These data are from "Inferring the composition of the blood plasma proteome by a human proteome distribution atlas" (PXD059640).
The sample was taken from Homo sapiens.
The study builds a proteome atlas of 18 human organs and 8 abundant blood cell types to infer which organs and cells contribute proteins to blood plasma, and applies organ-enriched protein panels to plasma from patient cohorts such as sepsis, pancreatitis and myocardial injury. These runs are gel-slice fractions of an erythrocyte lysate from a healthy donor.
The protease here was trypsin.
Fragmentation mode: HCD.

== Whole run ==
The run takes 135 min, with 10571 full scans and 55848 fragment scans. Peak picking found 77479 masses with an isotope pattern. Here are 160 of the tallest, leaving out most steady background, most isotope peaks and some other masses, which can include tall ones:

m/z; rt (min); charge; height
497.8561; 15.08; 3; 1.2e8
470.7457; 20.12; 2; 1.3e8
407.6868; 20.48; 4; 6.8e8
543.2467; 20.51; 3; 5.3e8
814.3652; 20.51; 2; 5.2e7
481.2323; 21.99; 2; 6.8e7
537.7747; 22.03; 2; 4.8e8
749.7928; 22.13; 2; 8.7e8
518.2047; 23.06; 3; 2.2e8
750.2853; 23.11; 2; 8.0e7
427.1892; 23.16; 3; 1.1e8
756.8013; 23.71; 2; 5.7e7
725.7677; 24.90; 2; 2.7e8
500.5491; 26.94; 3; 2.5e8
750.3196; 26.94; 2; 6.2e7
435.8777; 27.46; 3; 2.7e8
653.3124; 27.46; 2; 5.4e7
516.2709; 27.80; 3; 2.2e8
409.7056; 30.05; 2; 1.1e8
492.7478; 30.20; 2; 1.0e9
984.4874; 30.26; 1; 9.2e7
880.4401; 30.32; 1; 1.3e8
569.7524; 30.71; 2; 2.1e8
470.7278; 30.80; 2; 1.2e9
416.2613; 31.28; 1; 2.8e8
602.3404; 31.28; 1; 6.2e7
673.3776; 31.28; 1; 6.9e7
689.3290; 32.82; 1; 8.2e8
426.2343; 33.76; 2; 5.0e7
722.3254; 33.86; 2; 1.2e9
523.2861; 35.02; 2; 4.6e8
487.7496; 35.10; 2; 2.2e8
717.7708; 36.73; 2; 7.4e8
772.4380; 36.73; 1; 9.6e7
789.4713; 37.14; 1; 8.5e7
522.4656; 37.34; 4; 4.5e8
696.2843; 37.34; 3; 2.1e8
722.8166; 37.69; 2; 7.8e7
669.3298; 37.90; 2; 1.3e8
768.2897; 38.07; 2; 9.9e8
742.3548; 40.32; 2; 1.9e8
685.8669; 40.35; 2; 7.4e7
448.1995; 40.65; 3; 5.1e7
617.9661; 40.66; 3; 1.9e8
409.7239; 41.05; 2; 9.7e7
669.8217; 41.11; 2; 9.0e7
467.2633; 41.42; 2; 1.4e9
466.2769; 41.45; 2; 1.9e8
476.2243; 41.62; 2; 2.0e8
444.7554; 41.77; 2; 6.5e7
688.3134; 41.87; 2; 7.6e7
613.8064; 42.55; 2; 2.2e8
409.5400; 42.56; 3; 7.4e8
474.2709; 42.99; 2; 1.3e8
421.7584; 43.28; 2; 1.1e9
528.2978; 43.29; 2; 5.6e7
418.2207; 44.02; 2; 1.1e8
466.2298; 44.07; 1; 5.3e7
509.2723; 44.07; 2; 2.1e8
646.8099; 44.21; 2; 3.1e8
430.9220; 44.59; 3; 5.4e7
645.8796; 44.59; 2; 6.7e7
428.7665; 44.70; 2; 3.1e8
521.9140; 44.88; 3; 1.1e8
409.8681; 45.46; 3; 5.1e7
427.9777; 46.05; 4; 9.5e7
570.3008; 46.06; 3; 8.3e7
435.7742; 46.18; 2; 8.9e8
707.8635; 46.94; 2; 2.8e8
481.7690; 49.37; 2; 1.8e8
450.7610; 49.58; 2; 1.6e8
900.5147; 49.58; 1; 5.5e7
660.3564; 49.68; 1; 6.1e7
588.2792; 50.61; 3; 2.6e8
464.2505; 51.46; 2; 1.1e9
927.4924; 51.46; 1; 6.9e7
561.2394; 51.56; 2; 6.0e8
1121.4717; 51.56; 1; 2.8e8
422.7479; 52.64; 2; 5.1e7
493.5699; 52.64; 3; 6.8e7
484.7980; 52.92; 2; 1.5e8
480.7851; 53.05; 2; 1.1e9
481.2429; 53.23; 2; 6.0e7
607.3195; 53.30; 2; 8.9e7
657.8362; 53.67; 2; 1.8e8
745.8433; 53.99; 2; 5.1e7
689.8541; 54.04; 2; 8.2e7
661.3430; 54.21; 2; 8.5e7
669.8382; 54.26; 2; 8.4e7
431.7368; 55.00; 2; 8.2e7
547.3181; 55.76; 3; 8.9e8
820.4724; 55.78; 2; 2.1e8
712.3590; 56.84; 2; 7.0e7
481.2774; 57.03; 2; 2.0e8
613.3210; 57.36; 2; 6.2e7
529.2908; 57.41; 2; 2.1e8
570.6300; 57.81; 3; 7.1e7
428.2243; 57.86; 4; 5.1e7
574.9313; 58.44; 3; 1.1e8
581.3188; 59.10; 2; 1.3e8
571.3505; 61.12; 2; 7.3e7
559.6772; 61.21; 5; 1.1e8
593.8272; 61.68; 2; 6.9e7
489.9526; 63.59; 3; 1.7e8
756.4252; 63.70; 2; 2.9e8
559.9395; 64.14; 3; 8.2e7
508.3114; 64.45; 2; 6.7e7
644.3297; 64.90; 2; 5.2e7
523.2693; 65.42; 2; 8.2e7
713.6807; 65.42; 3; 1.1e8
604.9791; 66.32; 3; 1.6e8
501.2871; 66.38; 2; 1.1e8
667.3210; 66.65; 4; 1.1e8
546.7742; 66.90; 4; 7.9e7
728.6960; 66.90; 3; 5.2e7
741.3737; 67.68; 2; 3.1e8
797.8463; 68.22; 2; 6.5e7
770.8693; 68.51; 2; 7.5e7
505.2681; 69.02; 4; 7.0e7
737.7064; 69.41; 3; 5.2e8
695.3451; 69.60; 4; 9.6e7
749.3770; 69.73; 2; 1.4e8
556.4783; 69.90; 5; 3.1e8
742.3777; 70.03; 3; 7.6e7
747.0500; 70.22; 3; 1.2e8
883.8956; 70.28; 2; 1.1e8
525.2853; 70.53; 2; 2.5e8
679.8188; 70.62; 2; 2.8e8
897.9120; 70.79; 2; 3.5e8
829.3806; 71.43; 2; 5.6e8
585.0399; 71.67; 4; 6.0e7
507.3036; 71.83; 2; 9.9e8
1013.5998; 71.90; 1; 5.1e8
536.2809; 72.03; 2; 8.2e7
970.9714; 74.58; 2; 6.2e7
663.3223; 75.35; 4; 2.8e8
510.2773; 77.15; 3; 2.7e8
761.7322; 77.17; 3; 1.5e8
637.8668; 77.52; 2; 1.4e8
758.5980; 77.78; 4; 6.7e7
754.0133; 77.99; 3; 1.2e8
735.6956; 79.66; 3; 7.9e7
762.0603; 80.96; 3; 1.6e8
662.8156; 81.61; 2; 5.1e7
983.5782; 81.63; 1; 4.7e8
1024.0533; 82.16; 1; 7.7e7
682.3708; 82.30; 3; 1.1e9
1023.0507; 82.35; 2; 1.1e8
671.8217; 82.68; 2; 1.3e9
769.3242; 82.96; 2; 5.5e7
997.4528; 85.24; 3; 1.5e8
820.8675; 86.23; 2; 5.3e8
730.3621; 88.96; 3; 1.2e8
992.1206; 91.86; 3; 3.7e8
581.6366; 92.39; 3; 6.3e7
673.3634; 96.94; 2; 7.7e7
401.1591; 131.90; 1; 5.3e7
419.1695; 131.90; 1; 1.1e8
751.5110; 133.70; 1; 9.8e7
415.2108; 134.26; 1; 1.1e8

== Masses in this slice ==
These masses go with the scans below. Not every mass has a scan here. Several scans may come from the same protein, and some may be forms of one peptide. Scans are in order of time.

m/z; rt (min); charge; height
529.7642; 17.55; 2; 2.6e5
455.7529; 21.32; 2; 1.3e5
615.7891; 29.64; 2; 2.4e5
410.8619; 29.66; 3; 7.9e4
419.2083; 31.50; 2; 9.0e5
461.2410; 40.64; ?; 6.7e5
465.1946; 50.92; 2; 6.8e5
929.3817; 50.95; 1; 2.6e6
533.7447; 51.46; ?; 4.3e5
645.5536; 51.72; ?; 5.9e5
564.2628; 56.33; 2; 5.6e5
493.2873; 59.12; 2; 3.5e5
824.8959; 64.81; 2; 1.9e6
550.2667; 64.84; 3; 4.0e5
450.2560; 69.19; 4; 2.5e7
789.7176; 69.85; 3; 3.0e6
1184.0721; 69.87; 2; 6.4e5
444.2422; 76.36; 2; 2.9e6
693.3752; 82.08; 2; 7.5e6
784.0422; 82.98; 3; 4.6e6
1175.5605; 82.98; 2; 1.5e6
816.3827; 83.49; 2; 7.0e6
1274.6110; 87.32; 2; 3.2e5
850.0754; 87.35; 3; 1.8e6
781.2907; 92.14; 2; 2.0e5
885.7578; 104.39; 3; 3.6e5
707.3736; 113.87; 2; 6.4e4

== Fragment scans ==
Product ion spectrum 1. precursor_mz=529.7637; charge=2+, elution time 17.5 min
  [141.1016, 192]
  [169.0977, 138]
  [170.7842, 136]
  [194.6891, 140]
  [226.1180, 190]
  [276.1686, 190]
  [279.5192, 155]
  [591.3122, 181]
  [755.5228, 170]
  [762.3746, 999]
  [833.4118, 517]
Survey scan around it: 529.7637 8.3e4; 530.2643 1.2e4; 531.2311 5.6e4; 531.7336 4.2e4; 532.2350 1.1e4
Suggested sequence: AGPAGNSVETR - 85%
From: Acylamino-acid-releasing enzyme (APEH, P13798)
Assigned peaks:
141.10 → int PA-28
169.10 → int PA
226.12 → b3
276.17 → y2
591.31 → y5
762.37 → y7
833.41 → y8

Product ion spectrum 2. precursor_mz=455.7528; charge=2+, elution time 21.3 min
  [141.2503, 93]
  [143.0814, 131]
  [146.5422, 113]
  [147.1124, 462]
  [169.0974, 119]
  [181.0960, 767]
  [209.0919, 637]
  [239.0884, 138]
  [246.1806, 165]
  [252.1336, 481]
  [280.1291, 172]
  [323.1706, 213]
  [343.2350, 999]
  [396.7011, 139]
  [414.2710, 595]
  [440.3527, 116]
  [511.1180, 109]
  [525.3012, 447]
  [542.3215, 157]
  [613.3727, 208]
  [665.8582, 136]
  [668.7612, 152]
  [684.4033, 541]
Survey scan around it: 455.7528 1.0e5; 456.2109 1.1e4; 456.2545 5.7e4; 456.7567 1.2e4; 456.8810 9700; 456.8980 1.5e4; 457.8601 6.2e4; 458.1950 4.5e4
Suggested sequence: EPAAQAPVK - 99%
From: Immunoglobulin delta heavy chain (P0DOX3) (or a close relative)
Assigned peaks:
143.08 → int AA
147.11 → y1
169.10 → int PA
209.09 → b2-18
246.18 → y2
280.13 → b3-18
343.24 → y3
414.27 → y4
525.30 → y5-17
613.37 → y6
684.40 → y7

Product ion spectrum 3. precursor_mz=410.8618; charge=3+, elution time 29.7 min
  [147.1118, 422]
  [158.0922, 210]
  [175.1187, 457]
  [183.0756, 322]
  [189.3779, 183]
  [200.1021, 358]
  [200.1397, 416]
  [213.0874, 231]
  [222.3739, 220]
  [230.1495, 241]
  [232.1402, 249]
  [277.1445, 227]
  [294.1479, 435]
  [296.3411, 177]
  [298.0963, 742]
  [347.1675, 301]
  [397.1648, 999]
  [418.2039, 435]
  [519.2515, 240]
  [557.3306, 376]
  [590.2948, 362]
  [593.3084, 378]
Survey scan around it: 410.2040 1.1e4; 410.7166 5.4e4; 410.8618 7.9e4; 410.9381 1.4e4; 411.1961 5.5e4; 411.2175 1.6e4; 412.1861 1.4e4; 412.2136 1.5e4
Suggested sequence: HC[Carbamidomethyl]VMIATAGDR - 99%
From: Chaperone Ric-8A (RIC8A, Q9NPQ8)
Assigned peaks:
158.09 → y1-17
175.12 → y1
298.10 → b2
347.17 → y3
397.16 → b3
418.20 → y4
519.25 → y5

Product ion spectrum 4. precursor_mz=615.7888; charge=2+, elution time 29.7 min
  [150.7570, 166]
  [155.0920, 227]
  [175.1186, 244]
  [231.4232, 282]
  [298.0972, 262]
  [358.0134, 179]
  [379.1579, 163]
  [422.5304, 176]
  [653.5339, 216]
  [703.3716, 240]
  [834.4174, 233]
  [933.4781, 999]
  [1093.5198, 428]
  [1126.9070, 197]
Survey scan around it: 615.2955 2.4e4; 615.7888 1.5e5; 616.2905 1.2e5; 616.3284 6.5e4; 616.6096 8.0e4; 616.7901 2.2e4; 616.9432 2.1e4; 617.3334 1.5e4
Suggested sequence: HC[Carbamidomethyl]VMIATAGDR - 99%
From: Chaperone Ric-8A (RIC8A, Q9NPQ8)
Assigned peaks:
175.12 → y1
298.10 → b2
379.16 → b3-18
703.37 → y7
834.42 → y8
933.48 → y9
1093.52 → y10

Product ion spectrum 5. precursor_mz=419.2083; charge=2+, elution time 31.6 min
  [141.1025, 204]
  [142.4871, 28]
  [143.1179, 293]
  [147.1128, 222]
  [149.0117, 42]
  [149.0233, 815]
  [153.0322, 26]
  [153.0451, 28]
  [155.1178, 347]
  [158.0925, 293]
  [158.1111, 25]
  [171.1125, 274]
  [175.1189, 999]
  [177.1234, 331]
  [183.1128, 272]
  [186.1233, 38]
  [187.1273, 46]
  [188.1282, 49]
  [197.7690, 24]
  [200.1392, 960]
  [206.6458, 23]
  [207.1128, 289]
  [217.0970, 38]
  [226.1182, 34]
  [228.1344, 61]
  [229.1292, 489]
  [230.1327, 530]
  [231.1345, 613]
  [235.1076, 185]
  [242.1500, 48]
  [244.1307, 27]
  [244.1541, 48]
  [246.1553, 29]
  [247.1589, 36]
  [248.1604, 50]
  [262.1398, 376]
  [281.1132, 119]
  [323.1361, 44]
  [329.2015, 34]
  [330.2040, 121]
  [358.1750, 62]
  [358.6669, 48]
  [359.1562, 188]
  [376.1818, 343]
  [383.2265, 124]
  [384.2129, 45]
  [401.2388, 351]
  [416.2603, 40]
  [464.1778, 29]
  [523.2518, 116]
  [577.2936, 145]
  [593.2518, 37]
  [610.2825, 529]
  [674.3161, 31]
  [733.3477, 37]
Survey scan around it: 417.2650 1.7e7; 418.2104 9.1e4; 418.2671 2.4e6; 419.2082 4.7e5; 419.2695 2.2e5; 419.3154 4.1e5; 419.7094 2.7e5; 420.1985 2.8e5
Suggested sequence: NISFNDK - 85%
From: Moesin (MSN, P26038) (or a close relative)
Assigned peaks:
147.11 → y1
200.14 → a2
228.13 → b2
244.13 → y2-18
262.14 → y2
358.18 → y3-18
359.16 → y3-17
376.18 → y3
464.18 → int SFND
523.25 → y4
593.25 → y5-17
610.28 → y5

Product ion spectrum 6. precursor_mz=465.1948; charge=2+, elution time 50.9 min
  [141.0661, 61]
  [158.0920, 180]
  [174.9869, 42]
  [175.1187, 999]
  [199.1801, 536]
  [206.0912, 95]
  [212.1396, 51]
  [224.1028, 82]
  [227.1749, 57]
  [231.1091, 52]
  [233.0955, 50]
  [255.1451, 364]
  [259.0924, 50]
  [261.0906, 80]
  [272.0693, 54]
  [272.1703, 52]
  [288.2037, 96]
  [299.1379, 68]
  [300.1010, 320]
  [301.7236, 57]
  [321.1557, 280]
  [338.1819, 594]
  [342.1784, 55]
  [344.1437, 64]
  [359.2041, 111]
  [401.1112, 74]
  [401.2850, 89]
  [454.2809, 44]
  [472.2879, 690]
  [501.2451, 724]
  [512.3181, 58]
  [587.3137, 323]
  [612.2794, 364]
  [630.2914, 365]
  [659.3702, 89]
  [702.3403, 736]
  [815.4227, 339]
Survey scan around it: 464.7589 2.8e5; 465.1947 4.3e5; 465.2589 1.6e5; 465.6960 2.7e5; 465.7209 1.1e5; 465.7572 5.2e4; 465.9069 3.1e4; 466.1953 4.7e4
Suggested sequence: [Gln->pyro-Glu]-QGMEYYR - 98%
From: Acylamino-acid-releasing enzyme (APEH, P13798)
Assigned peaks:
141.07 → a2
158.09 → y1-17
175.12 → y1
233.10 → int ME-28
261.09 → int ME
300.10 → b3
321.16 → y2-17
338.18 → y2
501.25 → y3
612.28 → y4-18
630.29 → y4

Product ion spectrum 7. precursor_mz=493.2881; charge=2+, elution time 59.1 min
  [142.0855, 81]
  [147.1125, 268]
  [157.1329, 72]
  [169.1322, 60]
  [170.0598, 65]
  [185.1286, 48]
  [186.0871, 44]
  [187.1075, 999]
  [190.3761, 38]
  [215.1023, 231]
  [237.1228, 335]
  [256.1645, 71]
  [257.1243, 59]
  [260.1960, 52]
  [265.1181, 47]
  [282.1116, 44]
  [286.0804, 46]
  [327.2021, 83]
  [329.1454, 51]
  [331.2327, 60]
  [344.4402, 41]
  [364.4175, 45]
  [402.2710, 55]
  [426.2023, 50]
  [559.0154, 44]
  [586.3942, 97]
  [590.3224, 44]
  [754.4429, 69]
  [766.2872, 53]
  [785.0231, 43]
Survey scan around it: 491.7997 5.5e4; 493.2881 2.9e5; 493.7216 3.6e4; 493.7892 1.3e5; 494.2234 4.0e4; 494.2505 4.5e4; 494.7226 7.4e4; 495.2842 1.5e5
Suggested sequence: DVNAAIAAIK - 99%
From: Tubulin alpha-4A chain (TUBA4A, P68366)
Assigned peaks:
147.11 → y1
157.13 → int AI-28
185.13 → int AI
186.09 → int NA
187.11 → a2
215.10 → b2
256.16 → int AAI
257.12 → int NAA
260.20 → y2
327.20 → int AAIA
329.15 → b3
331.23 → y3
402.27 → y4
586.39 → y6
754.44 → y8-17

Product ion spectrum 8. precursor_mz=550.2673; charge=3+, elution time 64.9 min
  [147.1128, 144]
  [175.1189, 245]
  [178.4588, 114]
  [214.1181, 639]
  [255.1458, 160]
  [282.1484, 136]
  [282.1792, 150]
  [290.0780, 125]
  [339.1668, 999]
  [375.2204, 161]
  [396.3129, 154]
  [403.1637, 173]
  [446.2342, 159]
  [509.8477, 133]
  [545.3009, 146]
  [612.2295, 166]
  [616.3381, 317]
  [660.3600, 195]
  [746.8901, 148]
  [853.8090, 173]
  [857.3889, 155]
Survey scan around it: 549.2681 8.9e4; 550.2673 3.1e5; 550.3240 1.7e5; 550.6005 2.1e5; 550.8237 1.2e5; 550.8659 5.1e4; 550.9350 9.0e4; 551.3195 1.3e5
Suggested sequence: C[Carbamidomethyl]ELLSDDSLAVSSPR - 90%
From: Acylamino-acid-releasing enzyme (APEH, P13798)
Assigned peaks:
175.12 → y1
255.15 → y2-17
290.08 → b2
403.16 → b3
446.23 → y4
545.30 → y5
616.34 → y6

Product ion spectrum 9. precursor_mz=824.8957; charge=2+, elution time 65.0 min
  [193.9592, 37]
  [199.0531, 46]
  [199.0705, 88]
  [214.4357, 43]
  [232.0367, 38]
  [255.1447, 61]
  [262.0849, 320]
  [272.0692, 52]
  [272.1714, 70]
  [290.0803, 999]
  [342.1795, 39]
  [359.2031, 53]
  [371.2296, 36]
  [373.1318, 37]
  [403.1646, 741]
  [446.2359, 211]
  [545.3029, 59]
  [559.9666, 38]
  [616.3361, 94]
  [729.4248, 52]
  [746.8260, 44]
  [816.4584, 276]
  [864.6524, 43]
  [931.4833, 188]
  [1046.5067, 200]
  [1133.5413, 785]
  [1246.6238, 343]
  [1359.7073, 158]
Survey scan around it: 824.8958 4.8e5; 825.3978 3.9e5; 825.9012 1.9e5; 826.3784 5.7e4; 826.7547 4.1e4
The same neutral mass as scan 8, at another charge and at about the same time. Recurring here: scan 8's b2, b3, y4, y5 and y6.
Suggested sequence: C[Carbamidomethyl]ELLSDDSLAVSSPR - 99%
From: Acylamino-acid-releasing enzyme (APEH, P13798)
Assigned peaks:
255.14 → y2-17
262.08 → a2
272.07 → b2-18
272.17 → y2
290.08 → b2
342.18 → y3-17
359.20 → y3
371.23 → int SLAV
403.16 → b3
446.24 → y4
545.30 → y5
616.34 → y6
729.42 → y7
816.46 → y8
931.48 → y9
1046.51 → y10
1133.54 → y11
1246.62 → y12
1359.71 → y13

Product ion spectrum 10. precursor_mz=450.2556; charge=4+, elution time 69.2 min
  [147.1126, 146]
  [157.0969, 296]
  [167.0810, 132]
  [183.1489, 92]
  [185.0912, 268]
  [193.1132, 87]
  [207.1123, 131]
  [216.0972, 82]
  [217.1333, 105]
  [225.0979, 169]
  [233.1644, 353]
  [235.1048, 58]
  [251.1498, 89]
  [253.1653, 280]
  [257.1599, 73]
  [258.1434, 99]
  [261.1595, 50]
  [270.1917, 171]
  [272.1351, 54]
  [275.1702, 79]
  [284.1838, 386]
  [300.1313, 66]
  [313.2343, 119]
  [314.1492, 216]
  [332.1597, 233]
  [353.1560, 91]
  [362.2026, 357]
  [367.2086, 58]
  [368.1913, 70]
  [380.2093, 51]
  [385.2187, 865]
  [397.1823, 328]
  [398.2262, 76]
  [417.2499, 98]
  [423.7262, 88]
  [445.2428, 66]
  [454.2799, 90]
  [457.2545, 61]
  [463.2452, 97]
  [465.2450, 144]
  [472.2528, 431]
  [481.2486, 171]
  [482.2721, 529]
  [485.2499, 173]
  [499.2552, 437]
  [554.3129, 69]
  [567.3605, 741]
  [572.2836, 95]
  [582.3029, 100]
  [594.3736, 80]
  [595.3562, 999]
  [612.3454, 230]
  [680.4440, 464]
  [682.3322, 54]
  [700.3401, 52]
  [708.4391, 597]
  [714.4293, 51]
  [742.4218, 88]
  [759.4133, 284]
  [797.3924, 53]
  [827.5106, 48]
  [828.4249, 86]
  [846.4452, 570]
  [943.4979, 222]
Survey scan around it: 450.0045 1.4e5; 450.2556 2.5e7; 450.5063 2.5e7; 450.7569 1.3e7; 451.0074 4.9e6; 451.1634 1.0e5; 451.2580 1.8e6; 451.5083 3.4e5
Suggested sequence: RDPIIILQDRMVNSK - 90%
From: Pyruvate dehydrogenase E1 component subunit alpha, testis-specific form, mitochondrial (PDHA2, P29803)
Assigned peaks:
147.11 → y1
272.14 → b2
454.28 → a4
465.25 → b4-17
482.27 → b4
567.36 → a5
595.36 → b5
680.44 → a6
708.44 → b6

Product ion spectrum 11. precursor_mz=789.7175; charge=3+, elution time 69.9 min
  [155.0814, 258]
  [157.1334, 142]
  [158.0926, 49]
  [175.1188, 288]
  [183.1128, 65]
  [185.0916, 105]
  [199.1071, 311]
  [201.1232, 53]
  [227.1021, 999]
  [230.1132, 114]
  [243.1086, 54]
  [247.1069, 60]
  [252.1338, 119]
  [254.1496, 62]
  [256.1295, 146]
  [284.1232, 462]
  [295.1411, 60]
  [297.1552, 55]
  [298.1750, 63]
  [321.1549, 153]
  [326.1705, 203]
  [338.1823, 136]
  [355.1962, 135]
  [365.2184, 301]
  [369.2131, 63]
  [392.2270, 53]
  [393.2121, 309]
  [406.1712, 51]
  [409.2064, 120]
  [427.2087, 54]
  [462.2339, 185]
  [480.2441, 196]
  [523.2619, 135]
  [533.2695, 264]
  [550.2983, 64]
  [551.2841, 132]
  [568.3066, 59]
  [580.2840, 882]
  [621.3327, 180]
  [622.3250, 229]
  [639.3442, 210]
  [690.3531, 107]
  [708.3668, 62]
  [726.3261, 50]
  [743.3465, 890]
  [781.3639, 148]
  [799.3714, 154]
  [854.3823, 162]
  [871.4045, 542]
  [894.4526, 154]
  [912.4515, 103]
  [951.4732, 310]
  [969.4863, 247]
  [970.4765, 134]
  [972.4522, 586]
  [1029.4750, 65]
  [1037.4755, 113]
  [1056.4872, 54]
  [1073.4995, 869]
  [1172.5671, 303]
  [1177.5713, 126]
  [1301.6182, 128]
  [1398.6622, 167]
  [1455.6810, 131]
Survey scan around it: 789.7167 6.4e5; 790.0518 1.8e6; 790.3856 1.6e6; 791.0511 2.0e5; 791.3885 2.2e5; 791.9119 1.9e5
Suggested sequence: QPALSAAC[Carbamidomethyl]LGPEVTTQYGGQYR - 99%
From: Acylamino-acid-releasing enzyme (APEH, P13798)
Assigned peaks:
155.08 → int GP
158.09 → y1-17
175.12 → y1
183.11 → int LS-18
199.11 → int PE-28
201.12 → int LS
227.10 → int PE
230.11 → int TQ
243.11 → int GGQ
284.12 → int GPE
297.16 → b3
321.15 → y2-17
326.17 → int PEV
338.18 → y2
369.21 → int PALS
392.23 → b4-18
393.21 → b4-17
406.17 → int QYGG
480.24 → b5-17
523.26 → y4
550.30 → b6-18
551.28 → b6-17
568.31 → b6
580.28 → y5
621.33 → b7-18
622.33 → b7-17
639.34 → b7
726.33 → y6-17
743.35 → y6
781.36 → b8-18
799.37 → b8
854.38 → y7-17
871.40 → y7
894.45 → b9-18
912.45 → b9
951.47 → b10-18
969.49 → b10
972.45 → y8
1073.50 → y9
1172.57 → y10
1177.57 → b12-18
1301.62 → y11
1398.66 → y12
1455.68 → y13

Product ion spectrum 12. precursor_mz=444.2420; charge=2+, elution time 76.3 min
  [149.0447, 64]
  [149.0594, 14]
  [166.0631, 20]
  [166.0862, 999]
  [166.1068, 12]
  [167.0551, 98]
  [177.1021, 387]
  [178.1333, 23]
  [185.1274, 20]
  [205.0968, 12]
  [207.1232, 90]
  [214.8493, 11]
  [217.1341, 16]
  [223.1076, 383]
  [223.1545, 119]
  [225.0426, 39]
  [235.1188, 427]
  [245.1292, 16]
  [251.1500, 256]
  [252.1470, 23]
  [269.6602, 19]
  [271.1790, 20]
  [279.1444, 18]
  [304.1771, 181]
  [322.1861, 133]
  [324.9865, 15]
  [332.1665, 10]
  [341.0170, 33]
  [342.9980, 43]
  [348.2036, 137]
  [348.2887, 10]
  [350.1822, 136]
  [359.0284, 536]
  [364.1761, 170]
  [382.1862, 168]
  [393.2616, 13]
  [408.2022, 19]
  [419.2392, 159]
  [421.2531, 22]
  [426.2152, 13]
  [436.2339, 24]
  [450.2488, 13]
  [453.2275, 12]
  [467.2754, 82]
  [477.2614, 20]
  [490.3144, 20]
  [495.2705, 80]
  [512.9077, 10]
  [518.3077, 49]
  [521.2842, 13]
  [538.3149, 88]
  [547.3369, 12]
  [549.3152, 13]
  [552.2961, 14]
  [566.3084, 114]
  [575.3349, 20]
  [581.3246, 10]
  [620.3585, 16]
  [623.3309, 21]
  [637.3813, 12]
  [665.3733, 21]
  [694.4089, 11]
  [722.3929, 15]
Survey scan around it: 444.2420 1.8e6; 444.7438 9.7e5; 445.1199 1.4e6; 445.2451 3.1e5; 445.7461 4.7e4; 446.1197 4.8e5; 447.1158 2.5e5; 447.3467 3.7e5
Suggested sequence: FPHLAVGF - 99%
From: Blood group Rh(D) polypeptide (RHD, Q02161) (or a close relative)
Assigned peaks:
166.09 → y1
205.10 → y2-18
217.13 → a2
223.11 → y2
245.13 → b2
322.19 → y6^2+
348.20 → int PHL
364.18 → b3-18
382.19 → b3
419.24 → int PHLA
421.25 → int HLAV
467.28 → a4
477.26 → b4-18
495.27 → b4
518.31 → int PHLAV
538.31 → a5
566.31 → b5
637.38 → a6
665.37 → b6
722.39 → b7

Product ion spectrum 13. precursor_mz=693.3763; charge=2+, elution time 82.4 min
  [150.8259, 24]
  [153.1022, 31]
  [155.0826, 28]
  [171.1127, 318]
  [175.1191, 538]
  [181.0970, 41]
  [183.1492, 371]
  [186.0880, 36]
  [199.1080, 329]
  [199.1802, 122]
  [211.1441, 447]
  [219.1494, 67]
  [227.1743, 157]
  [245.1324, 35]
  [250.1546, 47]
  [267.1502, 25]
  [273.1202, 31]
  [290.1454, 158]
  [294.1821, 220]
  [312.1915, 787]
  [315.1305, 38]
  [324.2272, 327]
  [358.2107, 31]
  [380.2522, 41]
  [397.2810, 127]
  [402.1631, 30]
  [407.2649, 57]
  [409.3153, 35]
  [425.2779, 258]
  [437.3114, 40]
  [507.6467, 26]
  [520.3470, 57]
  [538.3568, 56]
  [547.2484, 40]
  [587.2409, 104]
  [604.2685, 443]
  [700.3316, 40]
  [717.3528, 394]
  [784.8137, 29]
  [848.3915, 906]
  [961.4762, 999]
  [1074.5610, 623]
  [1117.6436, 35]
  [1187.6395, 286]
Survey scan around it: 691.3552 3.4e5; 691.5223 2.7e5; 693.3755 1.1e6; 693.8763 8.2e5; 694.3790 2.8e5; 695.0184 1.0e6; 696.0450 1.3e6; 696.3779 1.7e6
Suggested sequence: TPLLLMLGQEDR - 99%
From: Acylamino-acid-releasing enzyme (APEH, P13798)
Assigned peaks:
171.11 → a2
175.12 → y1
181.10 → b2-18
183.15 → int PL-28
186.09 → int GQ
199.11 → b2
199.18 → int LL-28
211.14 → int PL
227.17 → int LL
245.13 → int LM
273.12 → y2-17
290.15 → y2
294.18 → b3-18
312.19 → b3
315.13 → int GQE
324.23 → int PLL
397.28 → a4
402.16 → y3-17
407.26 → b4-18
425.28 → b4
437.31 → int PLLL
520.35 → b5-18
538.36 → b5
547.25 → y4
587.24 → y5-17
604.27 → y5
700.33 → y6-17
717.35 → y6
848.39 → y7
961.48 → y8
1074.56 → y9
1187.64 → y10

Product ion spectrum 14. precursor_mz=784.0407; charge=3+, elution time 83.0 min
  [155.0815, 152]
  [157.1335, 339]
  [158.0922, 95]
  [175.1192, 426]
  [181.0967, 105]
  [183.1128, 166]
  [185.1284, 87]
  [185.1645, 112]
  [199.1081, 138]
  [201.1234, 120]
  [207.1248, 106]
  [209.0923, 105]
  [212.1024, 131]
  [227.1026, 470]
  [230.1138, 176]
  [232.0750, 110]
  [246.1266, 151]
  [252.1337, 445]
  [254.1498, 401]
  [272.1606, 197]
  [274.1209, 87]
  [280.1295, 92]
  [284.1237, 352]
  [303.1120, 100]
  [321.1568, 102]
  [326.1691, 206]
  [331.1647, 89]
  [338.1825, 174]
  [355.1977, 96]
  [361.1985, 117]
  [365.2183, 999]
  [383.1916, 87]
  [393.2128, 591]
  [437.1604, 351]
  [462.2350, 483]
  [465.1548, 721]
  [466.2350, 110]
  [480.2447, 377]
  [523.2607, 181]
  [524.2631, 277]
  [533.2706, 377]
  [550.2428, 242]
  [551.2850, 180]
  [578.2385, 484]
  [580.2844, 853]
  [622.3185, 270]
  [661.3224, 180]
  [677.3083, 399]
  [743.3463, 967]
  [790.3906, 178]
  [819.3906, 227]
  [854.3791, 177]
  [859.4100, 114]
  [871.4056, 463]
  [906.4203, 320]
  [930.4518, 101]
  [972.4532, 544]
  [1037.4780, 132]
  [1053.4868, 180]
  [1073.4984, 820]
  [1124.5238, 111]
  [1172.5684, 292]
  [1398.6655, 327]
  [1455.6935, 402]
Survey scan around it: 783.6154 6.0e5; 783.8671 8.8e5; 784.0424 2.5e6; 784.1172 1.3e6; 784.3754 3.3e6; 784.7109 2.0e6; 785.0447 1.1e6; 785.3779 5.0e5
Relative to scan 11, this peptide measures about 17.03 Da lighter. The peaks in common include scan 11's y5, y6, y7, y8, y9, y10, y12 and y13. Shifted by that mass: that scan's b3 to 280.13, b6 to 551.29, b7 to 622.32.
Suggested sequence: [Gln->pyro-Glu]-QPALSAAC[Carbamidomethyl]LGPEVTTQYGGQYR - 99%
From: Acylamino-acid-releasing enzyme (APEH, P13798)
Assigned peaks:
155.08 → int GP
157.13 → int AL-28
158.09 → y1-17
175.12 → y1
181.10 → a2
183.11 → int LS-18
185.13 → int AL
199.11 → int PE-28
201.12 → int LS
209.09 → b2
212.10 → int TQ-18
227.10 → int PE
230.11 → int TQ
232.08 → int AC[Carbamidomethyl]
246.13 → int C[Carbamidomethyl]L-28
252.13 → a3
254.15 → int ALS-18
272.16 → int ALS
274.12 → int C[Carbamidomethyl]L
280.13 → b3
284.12 → int GPE
303.11 → int AAC[Carbamidomethyl]
321.16 → y2-17
326.17 → int PEV
338.18 → y2
365.22 → a4
383.19 → int GPEV
393.21 → b4
462.24 → b5-18
480.24 → b5
523.26 → y4
533.27 → b6-18
551.29 → b6
580.28 → y5
622.32 → b7
743.35 → y6
854.38 → y7-17
871.41 → y7
972.45 → y8
1073.50 → y9
1172.57 → y10
1398.67 → y12
1455.69 → y13

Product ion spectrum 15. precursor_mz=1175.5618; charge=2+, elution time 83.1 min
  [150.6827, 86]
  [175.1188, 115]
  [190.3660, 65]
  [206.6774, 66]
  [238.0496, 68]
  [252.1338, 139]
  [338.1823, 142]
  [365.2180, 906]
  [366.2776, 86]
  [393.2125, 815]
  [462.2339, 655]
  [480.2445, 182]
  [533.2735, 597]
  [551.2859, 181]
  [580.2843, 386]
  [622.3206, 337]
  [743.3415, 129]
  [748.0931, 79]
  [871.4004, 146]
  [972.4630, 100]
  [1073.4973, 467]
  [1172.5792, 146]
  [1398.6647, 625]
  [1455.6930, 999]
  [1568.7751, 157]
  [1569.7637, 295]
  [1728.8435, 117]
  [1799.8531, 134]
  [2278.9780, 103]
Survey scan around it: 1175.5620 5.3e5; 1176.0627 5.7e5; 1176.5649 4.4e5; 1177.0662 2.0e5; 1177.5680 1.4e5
Same neutral mass as scan 14, at another charge and at about the same time. Recurring here: that scan's y5, y6, y7, y8, y9, y10, y12 and y13.
Suggested sequence: [Gln->pyro-Glu]-QPALSAAC[Carbamidomethyl]LGPEVTTQYGGQYR - 99%
From: Acylamino-acid-releasing enzyme (APEH, P13798)
Assigned peaks:
175.12 → y1
252.13 → a3
338.18 → y2
365.22 → a4
393.21 → b4
462.23 → b5-18
480.24 → b5
533.27 → b6-18
551.29 → b6
580.28 → y5
622.32 → b7
743.34 → y6
871.40 → y7
972.46 → y8
1073.50 → y9
1172.58 → y10
1398.66 → y12
1455.69 → y13
1568.78 → y14
1799.85 → y16

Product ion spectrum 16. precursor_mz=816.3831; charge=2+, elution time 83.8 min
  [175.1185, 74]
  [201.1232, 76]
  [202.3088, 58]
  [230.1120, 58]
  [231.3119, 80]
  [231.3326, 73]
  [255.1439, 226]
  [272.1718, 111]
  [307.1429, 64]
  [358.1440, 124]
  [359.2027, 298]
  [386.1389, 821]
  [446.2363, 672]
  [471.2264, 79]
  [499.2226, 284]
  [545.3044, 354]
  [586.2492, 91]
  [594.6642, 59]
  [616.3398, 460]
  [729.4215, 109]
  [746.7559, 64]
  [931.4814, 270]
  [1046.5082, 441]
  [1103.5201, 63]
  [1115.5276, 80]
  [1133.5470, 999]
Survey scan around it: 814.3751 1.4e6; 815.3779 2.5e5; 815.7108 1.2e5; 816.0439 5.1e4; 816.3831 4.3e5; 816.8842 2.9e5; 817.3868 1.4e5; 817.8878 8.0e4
Relative to scan 9, this peptide measures about 17.03 Da lighter. Recurring here: scan 9's y3, y4, y5, y6, y7, y9, y10 and y11. Moved by the same mass: that scan's b3 to 386.14.
Suggested sequence: C[Pyro-carbamidomethyl]ELLSDDSLAVSSPR - 70%
From: Acylamino-acid-releasing enzyme (APEH, P13798), if the peptide is right
Assigned peaks:
175.12 → y1
201.12 → int LS
255.14 → y2-17
272.17 → y2
358.14 → a3
359.20 → y3
386.14 → b3
446.24 → y4
471.23 → a4
499.22 → b4
545.30 → y5
586.25 → b5
616.34 → y6
729.42 → y7
931.48 → y9
1046.51 → y10
1115.53 → y11-18
1133.55 → y11

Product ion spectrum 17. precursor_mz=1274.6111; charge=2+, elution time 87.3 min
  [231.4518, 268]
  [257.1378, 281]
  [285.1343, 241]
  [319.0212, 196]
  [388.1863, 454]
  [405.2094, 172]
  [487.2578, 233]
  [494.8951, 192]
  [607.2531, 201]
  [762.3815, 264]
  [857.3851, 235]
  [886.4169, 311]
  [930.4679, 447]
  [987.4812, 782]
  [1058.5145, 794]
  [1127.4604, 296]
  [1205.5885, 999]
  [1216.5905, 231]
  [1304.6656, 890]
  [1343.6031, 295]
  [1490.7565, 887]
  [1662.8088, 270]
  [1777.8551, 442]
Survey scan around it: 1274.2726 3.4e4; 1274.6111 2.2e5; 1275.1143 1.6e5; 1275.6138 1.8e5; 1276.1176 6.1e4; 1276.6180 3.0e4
Suggested sequence: [Gln->pyro-Glu]-QYLVFHDGDSVVFAGPAGNSVETR - 99%
From: Acylamino-acid-releasing enzyme (APEH, P13798)
Assigned peaks:
257.14 → int FH-28
285.13 → int FH
388.19 → b3
405.21 → y3
487.26 → b4
762.38 → y7
886.42 → b7
930.47 → y9
987.48 → y10
1058.51 → y11
1127.46 → b10-18
1205.59 → y12
1304.67 → y13
1343.60 → b12
1490.76 → y15
1662.81 → y17
1777.86 → y18

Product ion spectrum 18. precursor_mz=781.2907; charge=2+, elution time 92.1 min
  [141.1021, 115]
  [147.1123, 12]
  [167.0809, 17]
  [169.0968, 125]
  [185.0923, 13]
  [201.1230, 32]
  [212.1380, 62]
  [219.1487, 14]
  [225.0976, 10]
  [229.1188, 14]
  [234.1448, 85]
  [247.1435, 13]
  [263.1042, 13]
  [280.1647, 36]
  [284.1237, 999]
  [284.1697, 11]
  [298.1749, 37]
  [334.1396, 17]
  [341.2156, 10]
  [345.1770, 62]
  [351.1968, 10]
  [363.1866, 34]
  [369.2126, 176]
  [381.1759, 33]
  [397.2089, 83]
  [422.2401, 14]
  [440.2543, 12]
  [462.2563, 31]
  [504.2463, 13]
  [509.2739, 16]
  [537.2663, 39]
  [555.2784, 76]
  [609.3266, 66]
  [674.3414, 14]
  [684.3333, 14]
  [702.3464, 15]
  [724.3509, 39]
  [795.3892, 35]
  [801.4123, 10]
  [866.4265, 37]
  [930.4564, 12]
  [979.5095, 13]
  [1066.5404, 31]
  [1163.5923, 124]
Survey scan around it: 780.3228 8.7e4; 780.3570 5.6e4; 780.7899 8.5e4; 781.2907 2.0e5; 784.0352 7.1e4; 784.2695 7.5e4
Suggested sequence: none found

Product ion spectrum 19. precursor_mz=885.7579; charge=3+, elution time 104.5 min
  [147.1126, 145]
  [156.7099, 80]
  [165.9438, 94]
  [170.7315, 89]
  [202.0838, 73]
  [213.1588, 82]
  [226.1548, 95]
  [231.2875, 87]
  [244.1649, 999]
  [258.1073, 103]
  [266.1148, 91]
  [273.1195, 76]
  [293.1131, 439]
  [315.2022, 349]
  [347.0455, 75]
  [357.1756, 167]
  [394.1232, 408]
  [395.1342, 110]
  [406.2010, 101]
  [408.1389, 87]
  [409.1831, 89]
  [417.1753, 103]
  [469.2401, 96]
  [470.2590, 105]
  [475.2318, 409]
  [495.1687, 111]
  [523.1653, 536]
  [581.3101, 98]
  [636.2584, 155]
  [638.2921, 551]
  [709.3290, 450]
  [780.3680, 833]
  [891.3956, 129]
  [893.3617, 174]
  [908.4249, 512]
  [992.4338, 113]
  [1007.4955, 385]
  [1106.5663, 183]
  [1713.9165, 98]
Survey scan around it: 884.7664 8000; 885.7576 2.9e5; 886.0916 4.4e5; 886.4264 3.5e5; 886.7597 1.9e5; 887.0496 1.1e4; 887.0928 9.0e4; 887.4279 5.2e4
Suggested sequence: DDYELQEVIGSGATAVVQAAYC[Carbamidomethyl]APK - 99%
From: Serine/threonine-protein kinase OSR1 (OXSR1, O95747)
Assigned peaks:
147.11 → y1
202.08 → int GSG
213.16 → int VI
226.15 → y2-18
244.16 → y2
258.11 → int QE
273.12 → int GSGA
293.11 → int YE
315.20 → y3
357.18 → int QEV
394.12 → b3
395.13 → int AYC[Carbamidomethyl]
408.14 → int DYE
470.26 → int LQEV
475.23 → y4
495.17 → a4
523.17 → b4
638.29 → y5
709.33 → y6
780.37 → y7
891.40 → y8-17
908.42 → y8
1007.50 → y9
1106.57 → y10

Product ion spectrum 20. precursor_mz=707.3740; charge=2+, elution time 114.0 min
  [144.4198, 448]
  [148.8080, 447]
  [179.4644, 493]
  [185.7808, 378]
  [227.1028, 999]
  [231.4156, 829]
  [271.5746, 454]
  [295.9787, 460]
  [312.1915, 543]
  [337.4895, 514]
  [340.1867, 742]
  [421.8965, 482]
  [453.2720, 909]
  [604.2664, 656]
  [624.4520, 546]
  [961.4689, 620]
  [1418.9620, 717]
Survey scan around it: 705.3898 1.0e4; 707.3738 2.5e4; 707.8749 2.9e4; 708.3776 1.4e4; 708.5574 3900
Suggested sequence: [Formyl]-TPLLLMLGQEDR - 35% or T[Formyl]PLLLMLGQEDR - 5%
The fragments leave the site open.
From: Acylamino-acid-releasing enzyme (APEH, P13798), if the peptide is right
Assigned peaks (best match):
227.10 → b2
312.19 → a3
340.19 → b3
453.27 → b4
604.27 → y5
961.47 → y8

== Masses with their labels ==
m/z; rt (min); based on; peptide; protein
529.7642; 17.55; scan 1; AGPAGNSVETR; APEH
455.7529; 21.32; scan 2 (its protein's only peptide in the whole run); EPAAQAPVK; Immunoglobulin delta heavy chain (P0DOX3) (or a close relative) (rests on one peptide)
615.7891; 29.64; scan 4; HC[Carbamidomethyl]VMIATAGDR; RIC8A
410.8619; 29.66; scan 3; HC[Carbamidomethyl]VMIATAGDR; RIC8A
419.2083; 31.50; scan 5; NISFNDK; MSN (or a close relative)
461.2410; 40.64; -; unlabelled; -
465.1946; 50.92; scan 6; [Gln->pyro-Glu]-QGMEYYR; APEH
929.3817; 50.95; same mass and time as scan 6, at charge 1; [Gln->pyro-Glu]-QGMEYYR; APEH
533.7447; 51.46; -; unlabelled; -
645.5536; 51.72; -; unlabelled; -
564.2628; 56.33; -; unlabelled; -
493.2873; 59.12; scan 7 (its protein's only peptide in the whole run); DVNAAIAAIK; TUBA4A (rests on one peptide)
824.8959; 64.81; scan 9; C[Carbamidomethyl]ELLSDDSLAVSSPR; APEH
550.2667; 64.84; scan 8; C[Carbamidomethyl]ELLSDDSLAVSSPR; APEH
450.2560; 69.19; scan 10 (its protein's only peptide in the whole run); RDPIIILQDRMVNSK; PDHA2 (rests on one peptide)
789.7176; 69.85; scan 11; QPALSAAC[Carbamidomethyl]LGPEVTTQYGGQYR; APEH
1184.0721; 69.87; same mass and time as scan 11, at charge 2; QPALSAAC[Carbamidomethyl]LGPEVTTQYGGQYR; APEH
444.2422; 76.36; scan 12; FPHLAVGF; RHD (or a close relative)
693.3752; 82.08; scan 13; TPLLLMLGQEDR; APEH
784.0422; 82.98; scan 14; [Gln->pyro-Glu]-QPALSAAC[Carbamidomethyl]LGPEVTTQYGGQYR; APEH
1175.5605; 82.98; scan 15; [Gln->pyro-Glu]-QPALSAAC[Carbamidomethyl]LGPEVTTQYGGQYR; APEH
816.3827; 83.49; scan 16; C[Pyro-carbamidomethyl]ELLSDDSLAVSSPR (uncertain); APEH, if the peptide is right
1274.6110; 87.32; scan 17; [Gln->pyro-Glu]-QYLVFHDGDSVVFAGPAGNSVETR; APEH
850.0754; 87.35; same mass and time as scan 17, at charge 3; [Gln->pyro-Glu]-QYLVFHDGDSVVFAGPAGNSVETR; APEH
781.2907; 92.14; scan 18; unlabelled; -
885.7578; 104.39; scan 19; DDYELQEVIGSGATAVVQAAYC[Carbamidomethyl]APK; OXSR1
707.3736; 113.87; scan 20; [Formyl]-TPLLLMLGQEDR (only a guess); APEH, if the peptide is right

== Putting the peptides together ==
- Scans 1, 6, 8, 9, 11, 13, 14, 15 and 17: 6 peptides of Acylamino-acid-releasing enzyme (APEH, P13798). These scans cover residues 23-44, 66-89, 292-306, 665-676 and 682-688 of its 732 residues. Scans 16 and 20 may belong here too.